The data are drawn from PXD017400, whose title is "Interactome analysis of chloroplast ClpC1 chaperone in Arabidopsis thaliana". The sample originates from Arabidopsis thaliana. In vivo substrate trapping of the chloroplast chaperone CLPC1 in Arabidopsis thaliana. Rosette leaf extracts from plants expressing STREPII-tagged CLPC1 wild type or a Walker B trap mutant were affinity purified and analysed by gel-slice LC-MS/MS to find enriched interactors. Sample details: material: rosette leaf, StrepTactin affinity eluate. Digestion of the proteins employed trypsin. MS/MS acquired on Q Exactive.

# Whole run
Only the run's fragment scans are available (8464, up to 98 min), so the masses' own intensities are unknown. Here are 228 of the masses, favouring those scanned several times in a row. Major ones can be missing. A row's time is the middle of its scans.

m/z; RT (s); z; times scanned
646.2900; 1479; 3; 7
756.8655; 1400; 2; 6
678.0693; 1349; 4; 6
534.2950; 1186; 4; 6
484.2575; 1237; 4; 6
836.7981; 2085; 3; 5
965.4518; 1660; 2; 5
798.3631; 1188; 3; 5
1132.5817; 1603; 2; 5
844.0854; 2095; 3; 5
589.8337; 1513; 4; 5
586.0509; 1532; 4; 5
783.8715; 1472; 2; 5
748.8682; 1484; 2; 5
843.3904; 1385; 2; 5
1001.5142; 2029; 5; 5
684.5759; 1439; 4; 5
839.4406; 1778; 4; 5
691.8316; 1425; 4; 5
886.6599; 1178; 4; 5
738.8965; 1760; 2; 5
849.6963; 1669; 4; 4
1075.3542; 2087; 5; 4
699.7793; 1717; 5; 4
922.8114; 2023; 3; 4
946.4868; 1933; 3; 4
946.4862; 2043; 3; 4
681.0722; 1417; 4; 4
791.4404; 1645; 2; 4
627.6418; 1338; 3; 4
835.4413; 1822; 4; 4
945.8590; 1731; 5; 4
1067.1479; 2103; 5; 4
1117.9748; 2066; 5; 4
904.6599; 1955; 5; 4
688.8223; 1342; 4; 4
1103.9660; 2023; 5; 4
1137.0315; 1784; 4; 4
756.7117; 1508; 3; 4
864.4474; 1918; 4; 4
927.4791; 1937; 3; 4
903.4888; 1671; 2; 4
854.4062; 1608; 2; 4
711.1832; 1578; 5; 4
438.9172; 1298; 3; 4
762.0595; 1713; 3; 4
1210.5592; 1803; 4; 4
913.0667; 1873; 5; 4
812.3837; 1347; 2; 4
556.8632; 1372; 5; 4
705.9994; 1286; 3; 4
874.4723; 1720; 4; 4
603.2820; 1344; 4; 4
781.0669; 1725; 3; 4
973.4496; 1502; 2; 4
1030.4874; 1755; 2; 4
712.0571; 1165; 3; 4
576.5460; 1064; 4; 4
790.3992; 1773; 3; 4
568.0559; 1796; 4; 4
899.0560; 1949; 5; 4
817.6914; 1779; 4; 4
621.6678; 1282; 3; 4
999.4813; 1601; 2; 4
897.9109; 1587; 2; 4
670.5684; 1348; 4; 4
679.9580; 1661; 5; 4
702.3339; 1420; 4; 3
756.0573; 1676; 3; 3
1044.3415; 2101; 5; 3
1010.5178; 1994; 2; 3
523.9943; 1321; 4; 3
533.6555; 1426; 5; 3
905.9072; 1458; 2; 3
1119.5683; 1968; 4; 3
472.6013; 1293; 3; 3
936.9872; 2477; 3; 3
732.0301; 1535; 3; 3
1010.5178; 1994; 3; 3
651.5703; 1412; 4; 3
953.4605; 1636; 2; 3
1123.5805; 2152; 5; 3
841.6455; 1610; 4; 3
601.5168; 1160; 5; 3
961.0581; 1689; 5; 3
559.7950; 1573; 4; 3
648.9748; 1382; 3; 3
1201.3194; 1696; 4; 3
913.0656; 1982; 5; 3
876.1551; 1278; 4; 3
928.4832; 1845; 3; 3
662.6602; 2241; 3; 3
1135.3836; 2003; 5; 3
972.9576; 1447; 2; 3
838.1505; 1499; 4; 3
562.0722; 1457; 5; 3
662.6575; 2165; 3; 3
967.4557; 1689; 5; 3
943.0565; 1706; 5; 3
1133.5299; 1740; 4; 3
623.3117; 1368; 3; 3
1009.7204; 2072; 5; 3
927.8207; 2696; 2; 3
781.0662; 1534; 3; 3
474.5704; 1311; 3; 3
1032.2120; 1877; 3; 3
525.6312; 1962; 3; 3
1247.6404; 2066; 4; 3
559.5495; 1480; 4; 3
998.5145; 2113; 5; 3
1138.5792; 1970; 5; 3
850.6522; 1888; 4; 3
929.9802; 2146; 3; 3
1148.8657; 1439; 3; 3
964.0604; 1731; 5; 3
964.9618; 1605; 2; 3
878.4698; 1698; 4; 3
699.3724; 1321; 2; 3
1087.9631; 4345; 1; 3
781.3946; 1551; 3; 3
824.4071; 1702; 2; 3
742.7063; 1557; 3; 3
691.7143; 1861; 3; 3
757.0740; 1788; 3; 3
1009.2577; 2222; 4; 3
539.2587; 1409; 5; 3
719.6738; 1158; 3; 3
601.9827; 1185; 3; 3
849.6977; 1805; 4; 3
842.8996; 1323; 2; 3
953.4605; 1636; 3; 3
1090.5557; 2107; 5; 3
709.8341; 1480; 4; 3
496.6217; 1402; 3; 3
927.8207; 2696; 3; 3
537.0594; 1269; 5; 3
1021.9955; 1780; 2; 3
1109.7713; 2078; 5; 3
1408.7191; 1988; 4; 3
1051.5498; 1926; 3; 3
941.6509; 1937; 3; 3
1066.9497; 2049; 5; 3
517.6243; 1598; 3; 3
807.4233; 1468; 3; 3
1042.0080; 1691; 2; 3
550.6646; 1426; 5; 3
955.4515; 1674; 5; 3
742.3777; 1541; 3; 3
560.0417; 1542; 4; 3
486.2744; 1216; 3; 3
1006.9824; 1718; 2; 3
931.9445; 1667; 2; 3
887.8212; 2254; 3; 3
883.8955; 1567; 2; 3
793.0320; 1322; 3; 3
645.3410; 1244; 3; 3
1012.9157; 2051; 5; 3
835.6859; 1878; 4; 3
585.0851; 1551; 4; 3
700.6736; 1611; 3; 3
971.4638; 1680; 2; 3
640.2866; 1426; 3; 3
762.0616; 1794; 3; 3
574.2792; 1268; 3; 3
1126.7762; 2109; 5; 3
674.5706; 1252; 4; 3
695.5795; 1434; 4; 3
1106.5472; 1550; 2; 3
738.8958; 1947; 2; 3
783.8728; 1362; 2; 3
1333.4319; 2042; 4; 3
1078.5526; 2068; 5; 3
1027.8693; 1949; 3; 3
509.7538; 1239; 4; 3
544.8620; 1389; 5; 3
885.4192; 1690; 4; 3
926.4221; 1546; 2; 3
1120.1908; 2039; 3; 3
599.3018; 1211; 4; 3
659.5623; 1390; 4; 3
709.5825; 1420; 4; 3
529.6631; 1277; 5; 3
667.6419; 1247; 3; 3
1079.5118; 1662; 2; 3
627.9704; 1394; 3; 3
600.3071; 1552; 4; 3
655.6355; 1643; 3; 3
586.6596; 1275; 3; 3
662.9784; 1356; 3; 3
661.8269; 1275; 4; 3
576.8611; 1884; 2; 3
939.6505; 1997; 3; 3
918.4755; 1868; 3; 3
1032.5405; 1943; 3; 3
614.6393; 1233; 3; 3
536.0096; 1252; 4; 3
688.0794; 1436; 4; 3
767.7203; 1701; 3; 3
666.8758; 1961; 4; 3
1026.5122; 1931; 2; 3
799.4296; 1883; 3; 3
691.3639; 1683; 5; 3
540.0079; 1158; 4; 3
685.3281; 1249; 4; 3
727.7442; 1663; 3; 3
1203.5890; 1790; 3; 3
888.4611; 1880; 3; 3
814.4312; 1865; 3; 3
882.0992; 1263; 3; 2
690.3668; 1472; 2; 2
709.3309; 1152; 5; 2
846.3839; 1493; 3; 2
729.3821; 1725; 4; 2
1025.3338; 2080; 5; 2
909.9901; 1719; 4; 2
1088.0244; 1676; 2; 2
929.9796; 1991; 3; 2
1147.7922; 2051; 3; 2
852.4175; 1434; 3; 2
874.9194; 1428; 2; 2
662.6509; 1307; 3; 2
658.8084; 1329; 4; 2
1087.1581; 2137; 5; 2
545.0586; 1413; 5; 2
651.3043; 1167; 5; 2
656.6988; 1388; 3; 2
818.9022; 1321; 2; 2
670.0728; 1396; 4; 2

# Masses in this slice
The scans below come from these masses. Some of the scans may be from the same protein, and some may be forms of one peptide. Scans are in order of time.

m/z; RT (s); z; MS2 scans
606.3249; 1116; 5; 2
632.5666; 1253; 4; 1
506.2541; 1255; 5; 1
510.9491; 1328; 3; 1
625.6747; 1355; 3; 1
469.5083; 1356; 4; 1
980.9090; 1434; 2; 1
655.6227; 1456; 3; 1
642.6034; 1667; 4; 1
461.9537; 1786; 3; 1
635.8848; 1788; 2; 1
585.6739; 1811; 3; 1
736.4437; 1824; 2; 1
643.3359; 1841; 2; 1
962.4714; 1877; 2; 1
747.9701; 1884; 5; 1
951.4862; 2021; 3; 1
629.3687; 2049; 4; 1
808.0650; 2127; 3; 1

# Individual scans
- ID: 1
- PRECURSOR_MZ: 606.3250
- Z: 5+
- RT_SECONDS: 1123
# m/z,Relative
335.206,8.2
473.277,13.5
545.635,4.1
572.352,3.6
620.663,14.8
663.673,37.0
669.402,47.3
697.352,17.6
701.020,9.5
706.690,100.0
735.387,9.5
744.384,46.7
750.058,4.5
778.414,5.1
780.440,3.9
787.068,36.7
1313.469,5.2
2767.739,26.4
Annotated peaks: 335.206: y6²⁺, 473.277: y4, 545.635: b13³⁺, 572.352: y5, 620.663: b15³⁺, 663.673: b16³⁺, 669.402: y6, 706.690: b17³⁺, 744.384: b18³⁺, 780.440: y7-NH3, 787.068: b19³⁺
Interpretation: RQNHTYRPNRPLTPQEELQPVGQIR
Match confidence: 0.90
Alternatives: n/a
Source protein: Ubiquitin C-terminal hydrolase 12 (UBP12, Q9FPT1)

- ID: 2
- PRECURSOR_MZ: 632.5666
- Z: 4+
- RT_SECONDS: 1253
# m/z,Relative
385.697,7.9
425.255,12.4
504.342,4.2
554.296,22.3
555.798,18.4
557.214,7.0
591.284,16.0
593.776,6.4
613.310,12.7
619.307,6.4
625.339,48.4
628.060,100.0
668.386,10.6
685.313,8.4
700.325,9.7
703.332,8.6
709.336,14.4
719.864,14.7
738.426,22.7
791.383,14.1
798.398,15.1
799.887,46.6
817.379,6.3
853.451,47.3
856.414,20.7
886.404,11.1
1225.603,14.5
Annotated peaks: 425.255: y3, 554.296: y4, 555.798: y9²⁺, 557.214: b5-H2O, 593.776: b10-NH3²⁺, 613.310: y10²⁺, 625.339: y5, 628.060: parent-H2O⁴⁺, 685.313: b6-H2O, 700.325: b12-H2O²⁺, 703.332: b6, 709.336: b12²⁺, 719.864: y12²⁺, 738.426: y6, 791.383: y13-NH3²⁺, 798.398: b7-H2O, 799.887: y13²⁺, 853.451: y7, 856.414: y14²⁺, 886.404: b15-H2O²⁺, 1225.603: y10
Interpretation: ESDKDKIIC(cam)NVDEKDIAEHLR
Match confidence: 0.99
Alternatives: n/a
Source protein: Ubiquitin C-terminal hydrolase 12 (UBP12, Q9FPT1) (or a close relative)

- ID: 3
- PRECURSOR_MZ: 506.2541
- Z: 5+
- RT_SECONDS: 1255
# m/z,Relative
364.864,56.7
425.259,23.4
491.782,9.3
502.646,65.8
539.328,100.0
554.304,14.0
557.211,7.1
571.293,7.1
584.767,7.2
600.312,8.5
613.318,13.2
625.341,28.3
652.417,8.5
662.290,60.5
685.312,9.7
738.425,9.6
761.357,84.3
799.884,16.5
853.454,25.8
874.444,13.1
Same neutral mass as scan 2, at another charge and at about the same time. Shared peaks include scan 2's y3, y4, y5, y6, y7, y10²⁺ and y13²⁺.
Annotated peaks: 425.259: y3, 554.304: y4, 571.293: y14³⁺, 613.318: y10²⁺, 625.341: y5, 685.312: b6-H2O, 738.425: y6, 799.884: y13²⁺, 853.454: y7
Interpretation: ESDKDKIIC(cam)NVDEKDIAEHLR
Match confidence: 0.90
Alternatives: n/a
Source protein: Ubiquitin C-terminal hydrolase 12 (UBP12, Q9FPT1) (or a close relative)

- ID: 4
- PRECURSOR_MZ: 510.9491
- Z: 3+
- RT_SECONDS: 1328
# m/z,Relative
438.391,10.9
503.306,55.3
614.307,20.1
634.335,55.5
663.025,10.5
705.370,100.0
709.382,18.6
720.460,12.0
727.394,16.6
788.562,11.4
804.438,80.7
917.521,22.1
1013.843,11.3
Annotated peaks: 614.307: b5, 634.335: y5, 705.370: y6, 709.382: y12²⁺, 727.394: b6, 804.438: y7, 917.521: y8
Interpretation: LEENKLVAMSQLR
Match confidence: 0.90
Alternatives: n/a
Source protein: Protein TIC110, chloroplastic (TIC110, Q8LPR9)

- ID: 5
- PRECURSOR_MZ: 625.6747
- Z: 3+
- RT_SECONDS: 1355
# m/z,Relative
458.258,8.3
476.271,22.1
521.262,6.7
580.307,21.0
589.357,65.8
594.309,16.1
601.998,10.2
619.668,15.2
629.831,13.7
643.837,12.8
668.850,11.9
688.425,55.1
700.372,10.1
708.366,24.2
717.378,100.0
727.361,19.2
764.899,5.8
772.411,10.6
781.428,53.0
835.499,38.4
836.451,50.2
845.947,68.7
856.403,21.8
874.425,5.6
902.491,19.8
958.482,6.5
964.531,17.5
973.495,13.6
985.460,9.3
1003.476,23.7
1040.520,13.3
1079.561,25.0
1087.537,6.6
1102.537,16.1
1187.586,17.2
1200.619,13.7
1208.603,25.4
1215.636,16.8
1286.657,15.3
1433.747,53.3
Annotated peaks: 458.258: y4-H2O, 476.271: y4, 589.357: y5, 594.309: b10²⁺, 601.998: y15³⁺, 619.668: parent-H2O³⁺, 643.837: b11²⁺, 668.850: y11²⁺, 688.425: y6, 700.372: b12²⁺, 708.366: y12-H2O²⁺, 717.378: y12²⁺, 764.899: b13²⁺, 772.411: y13-H2O²⁺, 781.428: y13²⁺, 835.499: y7, 845.947: y14²⁺, 902.491: y15²⁺, 964.531: y8, 1040.520: b9, 1079.561: y9, 1187.586: b10, 1208.603: y10, 1286.657: b11, 1433.747: y12
Interpretation: ALEKPKEDEFVLELSK
Match confidence: 0.99
Alternatives: n/a
Source protein: Ubiquitin C-terminal hydrolase 12 (UBP12, Q9FPT1)

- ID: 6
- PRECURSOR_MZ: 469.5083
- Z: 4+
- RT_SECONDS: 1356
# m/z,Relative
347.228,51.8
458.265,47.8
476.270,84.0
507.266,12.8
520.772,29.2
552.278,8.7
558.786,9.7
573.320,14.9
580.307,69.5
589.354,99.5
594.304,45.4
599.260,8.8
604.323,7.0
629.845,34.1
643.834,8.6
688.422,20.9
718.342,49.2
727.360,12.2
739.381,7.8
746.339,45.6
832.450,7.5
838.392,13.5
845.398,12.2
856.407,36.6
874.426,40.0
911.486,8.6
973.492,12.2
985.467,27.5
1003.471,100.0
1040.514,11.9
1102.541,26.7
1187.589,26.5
Same neutral mass as scan 5, in a different charge state and at about the same time. Recurring here: scan 5's b9, b10, b10²⁺, b11²⁺, y4, y5 and y6.
Annotated peaks: 347.228: y3, 458.265: y4-H2O, 476.270: y4, 520.772: b9²⁺, 589.354: y5, 594.304: b10²⁺, 643.834: b11²⁺, 688.422: y6, 746.339: internal PKEDEF, 911.486: b8, 1040.514: b9, 1187.589: b10
Interpretation: ALEKPKEDEFVLELSK
Match confidence: 0.90
Alternatives: n/a
Source protein: Ubiquitin C-terminal hydrolase 12 (UBP12, Q9FPT1)

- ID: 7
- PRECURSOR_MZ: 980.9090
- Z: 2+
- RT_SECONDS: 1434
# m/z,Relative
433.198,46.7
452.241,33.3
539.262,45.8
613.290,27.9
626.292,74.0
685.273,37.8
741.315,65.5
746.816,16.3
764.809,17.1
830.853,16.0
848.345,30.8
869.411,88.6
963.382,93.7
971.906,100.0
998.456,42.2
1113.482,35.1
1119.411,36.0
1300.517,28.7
Annotated peaks: 539.262: y4, 626.292: y5, 685.273: b6, 741.315: y6, 848.345: b7, 869.411: y7, 963.382: b8, 971.906: parent-H2O²⁺, 998.456: y8, 1113.482: y9
Interpretation: IGFDLDYDEKDSSYNR and an aluminium ion in place of three protons (+23.958 Da), position not fixed by the fragments
Match confidence: 0.40
Alternatives: n/a
Source protein: Chaperone protein ClpC1, chloroplastic (CLPC1, Q9FI56), if the peptide is right

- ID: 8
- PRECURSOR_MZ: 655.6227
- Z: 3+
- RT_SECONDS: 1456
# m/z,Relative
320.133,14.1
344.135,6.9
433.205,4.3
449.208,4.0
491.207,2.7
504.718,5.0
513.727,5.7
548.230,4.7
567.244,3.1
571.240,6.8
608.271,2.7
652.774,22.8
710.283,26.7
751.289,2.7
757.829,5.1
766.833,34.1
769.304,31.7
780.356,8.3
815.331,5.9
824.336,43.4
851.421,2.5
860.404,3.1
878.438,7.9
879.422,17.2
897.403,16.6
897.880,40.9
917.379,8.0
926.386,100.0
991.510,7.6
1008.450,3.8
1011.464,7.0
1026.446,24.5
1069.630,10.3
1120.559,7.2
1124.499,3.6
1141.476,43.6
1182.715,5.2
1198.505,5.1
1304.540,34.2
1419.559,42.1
Annotated peaks: 433.205: b4, 449.208: y7²⁺, 504.718: y8-H2O²⁺, 513.727: y8²⁺, 567.244: y4, 571.240: y9²⁺, 652.774: y10²⁺, 710.283: y11²⁺, 751.289: y6-H2O, 757.829: y12-H2O²⁺, 766.833: y12²⁺, 769.304: y6, 815.331: y13-H2O²⁺, 824.336: y13²⁺, 897.403: y7, 897.880: y14²⁺, 917.379: y15-H2O²⁺, 926.386: y15²⁺, 1008.450: y8-H2O, 1026.446: y8, 1141.476: y9, 1304.540: y10, 1419.559: y11
Interpretation: IGFDLDYDEKDSS(fo)YNR
Match confidence: 0.70
Alternatives: IGFDLDYDEKDS(fo)SYNR (0.15)
Source protein: Chaperone protein ClpC1, chloroplastic (CLPC1, Q9FI56)

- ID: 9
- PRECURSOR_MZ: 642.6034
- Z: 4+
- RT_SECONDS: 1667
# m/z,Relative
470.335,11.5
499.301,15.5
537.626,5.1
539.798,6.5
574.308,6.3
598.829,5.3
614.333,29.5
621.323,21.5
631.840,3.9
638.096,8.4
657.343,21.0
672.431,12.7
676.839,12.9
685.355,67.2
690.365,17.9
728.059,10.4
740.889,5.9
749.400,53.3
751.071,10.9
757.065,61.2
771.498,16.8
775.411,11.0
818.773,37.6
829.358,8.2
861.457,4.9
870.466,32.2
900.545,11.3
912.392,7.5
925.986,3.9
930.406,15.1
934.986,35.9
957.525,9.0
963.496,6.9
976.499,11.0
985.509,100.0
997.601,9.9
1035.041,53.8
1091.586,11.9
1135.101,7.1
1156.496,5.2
Annotated peaks: 537.626: y12³⁺, 539.798: y8²⁺, 614.333: y19⁴⁺, 621.323: y9²⁺, 638.096: parent-H2O⁴⁺, 657.343: y15³⁺, 676.839: y10-NH3²⁺, 685.355: y10²⁺, 690.365: y16³⁺, 728.059: y17³⁺, 740.889: y11-NH3²⁺, 749.400: y11²⁺, 757.065: y18³⁺, 775.411: y6, 818.773: y19³⁺, 861.457: y13-H2O²⁺, 870.466: y13²⁺, 925.986: y14-H2O²⁺, 934.986: y14²⁺, 957.525: b8, 976.499: y15-H2O²⁺, 985.509: y15²⁺, 1035.041: y16²⁺, 1091.586: y17²⁺, 1135.101: y18²⁺
Interpretation: IK(cam)SLVTEELKQYFRPEFLNR
Match confidence: 0.85
Alternatives: n/a
Source protein: Chaperone protein ClpC1, chloroplastic (CLPC1, Q9FI56) (or a close relative)

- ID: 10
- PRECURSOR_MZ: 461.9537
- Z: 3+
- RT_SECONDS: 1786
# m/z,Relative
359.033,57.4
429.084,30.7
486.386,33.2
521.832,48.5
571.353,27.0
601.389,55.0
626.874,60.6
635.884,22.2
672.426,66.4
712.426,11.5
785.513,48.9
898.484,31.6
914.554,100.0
Annotated peaks: 521.832: y9²⁺, 571.353: y10²⁺, 601.389: y5, 626.874: y11-H2O²⁺, 635.884: y11²⁺, 672.426: y6, 712.426: b6, 785.513: y7, 898.484: b8, 914.554: y8
Interpretation: LEVKEIADILLK
Match confidence: 0.99
Alternatives: n/a
Source protein: Chaperone protein ClpC1, chloroplastic (CLPC1, Q9FI56)

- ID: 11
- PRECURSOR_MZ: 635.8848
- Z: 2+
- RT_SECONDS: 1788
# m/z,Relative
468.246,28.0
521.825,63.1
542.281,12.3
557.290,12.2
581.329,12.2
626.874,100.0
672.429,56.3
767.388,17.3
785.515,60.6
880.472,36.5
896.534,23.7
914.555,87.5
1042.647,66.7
Against scan 10, this peptide measures about 113.08 Da lighter. The peaks in common include that scan's y6, y7, y8 and y9²⁺.
Annotated peaks: 468.246: b4-H2O, 521.825: y9²⁺, 581.329: b5-H2O, 626.874: parent-H2O²⁺, 672.429: y6, 767.388: b7-H2O, 785.515: y7, 880.472: b8-H2O, 896.534: y8-H2O, 914.555: y8, 1042.647: y9
Interpretation: EVKEIADILLK
Match confidence: 0.90
Alternatives: n/a
Source protein: Chaperone protein ClpC1, chloroplastic (CLPC1, Q9FI56)

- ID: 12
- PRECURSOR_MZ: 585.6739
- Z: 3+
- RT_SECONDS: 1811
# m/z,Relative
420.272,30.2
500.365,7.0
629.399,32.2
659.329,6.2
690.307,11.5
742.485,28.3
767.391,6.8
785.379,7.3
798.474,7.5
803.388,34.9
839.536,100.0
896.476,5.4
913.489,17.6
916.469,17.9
Annotated peaks: 420.272: y7²⁺, 629.399: y5, 690.307: b8, 742.485: y6, 785.379: b9-H2O, 803.388: b9, 839.536: y7, 916.469: b10
Interpretation: SGGSGKDTLLPLEVLLR
Match confidence: 0.90
Alternatives: n/a
Source protein: E3 ubiquitin-protein ligase listerin (At5g58410, Q9FGI1)

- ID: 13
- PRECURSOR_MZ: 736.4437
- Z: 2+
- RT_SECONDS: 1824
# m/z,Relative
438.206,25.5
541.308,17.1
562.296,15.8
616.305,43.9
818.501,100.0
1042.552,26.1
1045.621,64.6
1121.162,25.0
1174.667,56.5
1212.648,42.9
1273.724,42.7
Annotated peaks: 541.308: b5, 818.501: y8, 1045.621: y10, 1174.667: y11, 1273.724: y12
Interpretation: VVVENISSALSILK
Match confidence: 0.90
Alternatives: n/a
Source protein: Protein TIC110, chloroplastic (TIC110, Q8LPR9)

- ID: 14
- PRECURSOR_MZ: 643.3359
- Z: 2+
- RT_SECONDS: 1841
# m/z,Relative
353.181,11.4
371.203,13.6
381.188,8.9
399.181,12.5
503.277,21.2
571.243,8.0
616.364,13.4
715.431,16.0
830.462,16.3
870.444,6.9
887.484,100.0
Annotated peaks: 399.181: b4, 503.277: y4, 571.243: b6, 616.364: y5, 715.431: y6, 830.462: y7, 870.444: y8-NH3, 887.484: y8
Interpretation: (pyro)-QSTVGDVINELK
Match confidence: 0.90
Alternatives: n/a
Source protein: Ubiquitin C-terminal hydrolase 12 (UBP12, Q9FPT1) (or a close relative)

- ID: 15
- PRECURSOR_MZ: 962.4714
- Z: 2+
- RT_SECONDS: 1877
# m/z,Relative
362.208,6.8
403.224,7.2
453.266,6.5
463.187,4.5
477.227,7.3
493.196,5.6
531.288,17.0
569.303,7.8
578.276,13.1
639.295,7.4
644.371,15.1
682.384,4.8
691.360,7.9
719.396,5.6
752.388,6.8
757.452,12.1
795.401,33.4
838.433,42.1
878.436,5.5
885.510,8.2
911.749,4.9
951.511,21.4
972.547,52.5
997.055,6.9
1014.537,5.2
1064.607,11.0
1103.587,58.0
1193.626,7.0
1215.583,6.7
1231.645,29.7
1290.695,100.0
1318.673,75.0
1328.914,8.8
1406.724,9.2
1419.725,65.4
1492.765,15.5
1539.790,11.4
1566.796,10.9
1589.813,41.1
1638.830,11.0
Annotated peaks: 493.196: internal DEFT, 531.288: y4, 644.371: y5, 757.452: y6, 885.510: y7, 972.547: y8, 1103.587: y9, 1231.645: y10, 1318.673: y11, 1419.725: y12, 1566.796: y13
Interpretation: IDEFTSQMSQLLQVER
Match confidence: 0.90
Alternatives: n/a
Source protein: Helicase ATP-binding domain-containing protein (C24_LOCUS23628, A0A5S9YAS0)

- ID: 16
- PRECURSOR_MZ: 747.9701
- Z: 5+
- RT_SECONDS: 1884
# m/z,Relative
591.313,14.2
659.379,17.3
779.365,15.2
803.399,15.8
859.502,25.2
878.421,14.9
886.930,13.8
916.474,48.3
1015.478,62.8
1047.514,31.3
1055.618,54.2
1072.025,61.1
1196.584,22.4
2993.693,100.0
Annotated peaks: 591.313: b5, 659.379: y5, 803.399: b7, 859.502: y7, 916.474: b8, 1015.478: y17²⁺, 1047.514: b9, 1055.618: y9, 1072.025: y18²⁺
Interpretation: YADKLPDIMLGQTFIEEYADHDDPVTVIDQKR
Match confidence: 0.90
Alternatives: n/a
Source protein: L-arabinokinase (ARA1, O23461)

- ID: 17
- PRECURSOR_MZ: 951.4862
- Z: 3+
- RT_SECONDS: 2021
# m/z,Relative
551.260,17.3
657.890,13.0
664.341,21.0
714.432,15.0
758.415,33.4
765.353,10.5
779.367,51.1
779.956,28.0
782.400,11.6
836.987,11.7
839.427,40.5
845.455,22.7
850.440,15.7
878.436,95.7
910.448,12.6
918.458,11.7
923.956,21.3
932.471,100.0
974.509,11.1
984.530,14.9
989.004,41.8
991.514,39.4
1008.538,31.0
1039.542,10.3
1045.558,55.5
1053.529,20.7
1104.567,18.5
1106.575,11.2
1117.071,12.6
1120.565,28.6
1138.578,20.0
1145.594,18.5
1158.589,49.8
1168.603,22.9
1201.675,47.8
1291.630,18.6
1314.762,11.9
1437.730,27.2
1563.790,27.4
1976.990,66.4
Annotated peaks: none
Interpretation: unidentified

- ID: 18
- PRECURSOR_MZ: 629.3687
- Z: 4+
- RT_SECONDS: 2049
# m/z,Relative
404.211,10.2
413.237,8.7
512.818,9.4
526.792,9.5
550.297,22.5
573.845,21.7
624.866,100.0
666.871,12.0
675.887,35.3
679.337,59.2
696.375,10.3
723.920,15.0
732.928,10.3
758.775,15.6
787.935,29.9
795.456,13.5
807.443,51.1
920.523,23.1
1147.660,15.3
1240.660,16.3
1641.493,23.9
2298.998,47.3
Annotated peaks: 413.237: internal IADI, 550.297: y4, 573.845: y9²⁺, 624.866: parent-H2O⁴⁺, 666.871: y11²⁺, 675.887: b12-H2O²⁺, 679.337: y5, 732.928: b13-NH3²⁺, 787.935: y13²⁺, 795.456: b7-NH3, 807.443: y6, 920.523: y7
Interpretation: QLTKLEVKEIADILLKEVFER
Match confidence: 0.90
Alternatives: n/a
Source protein: Chaperone protein ClpC1, chloroplastic (CLPC1, Q9FI56)

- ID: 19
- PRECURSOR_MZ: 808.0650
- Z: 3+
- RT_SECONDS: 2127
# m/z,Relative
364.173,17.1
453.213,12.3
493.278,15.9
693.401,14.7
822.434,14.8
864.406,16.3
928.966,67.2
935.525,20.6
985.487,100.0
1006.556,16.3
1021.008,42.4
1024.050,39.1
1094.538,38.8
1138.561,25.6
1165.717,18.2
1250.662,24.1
Annotated peaks: 453.213: b4, 493.278: y4, 693.401: y6, 822.434: y7, 928.966: y16²⁺, 935.525: y8, 985.487: y17²⁺, 1006.556: y9, 1021.008: y18²⁺, 1094.538: y19²⁺, 1138.561: b20²⁺
Interpretation: FSFALEDSEFDKAIESIAQFK
Match confidence: 0.99
Alternatives: n/a
Source protein: Methionine S-methyltransferase (MMT1, Q9LTB2)

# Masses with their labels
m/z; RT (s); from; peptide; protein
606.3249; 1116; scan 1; RQNHTYRPNRPLTPQEELQPVGQIR; UBP12
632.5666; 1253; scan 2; ESDKDKIIC(cam)NVDEKDIAEHLR; UBP12 (or a close relative)
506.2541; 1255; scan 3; ESDKDKIIC(cam)NVDEKDIAEHLR; UBP12 (or a close relative)
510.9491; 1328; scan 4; LEENKLVAMSQLR; TIC110
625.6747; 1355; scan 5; ALEKPKEDEFVLELSK; UBP12
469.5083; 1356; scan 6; ALEKPKEDEFVLELSK; UBP12
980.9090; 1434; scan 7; IGFDLDYDEKDSSYNR, carrying an aluminium ion in place of three protons (+23.958 Da) at an undetermined site (only a guess); CLPC1, if the peptide is right
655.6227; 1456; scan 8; IGFDLDYDEKDSS(fo)YNR (site uncertain); CLPC1
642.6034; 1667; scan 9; IK(cam)SLVTEELKQYFRPEFLNR; CLPC1 (or a close relative)
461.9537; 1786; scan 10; LEVKEIADILLK; CLPC1
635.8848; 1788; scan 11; EVKEIADILLK; CLPC1
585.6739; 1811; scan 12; SGGSGKDTLLPLEVLLR; At5g58410
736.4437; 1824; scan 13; VVVENISSALSILK; TIC110
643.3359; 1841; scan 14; (pyro)-QSTVGDVINELK; UBP12 (or a close relative)
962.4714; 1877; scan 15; IDEFTSQMSQLLQVER; Helicase ATP-binding domain-containing protein (A0A5S9YAS0)
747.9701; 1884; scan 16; YADKLPDIMLGQTFIEEYADHDDPVTVIDQKR; ARA1
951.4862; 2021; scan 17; unknown; -
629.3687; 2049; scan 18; QLTKLEVKEIADILLKEVFER; CLPC1
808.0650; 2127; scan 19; FSFALEDSEFDKAIESIAQFK; MMT1

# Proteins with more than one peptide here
- Scans 1, 2, 3, 5, 6 and 14: 4 peptides of Ubiquitin C-terminal hydrolase 12 (UBP12, Q9FPT1). These scans cover residues 524-544, 633-657, 808-823 and 925-936 of its 1116 residues. 2 of the peptides could also come from a close relative.
- Scans 4 and 13: 2 peptides of Protein TIC110, chloroplastic (TIC110, Q8LPR9). These scans cover residues 349-362 and 440-452 of its 1016 residues.
- Scans 8, 9, 10, 11 and 18: 5 peptides of Chaperone protein ClpC1, chloroplastic (CLPC1, Q9FI56). These scans cover residues 772-807 and 816-836 of its 929 residues. 1 of the peptides could also come from a close relative. Scan 7 may belong here too.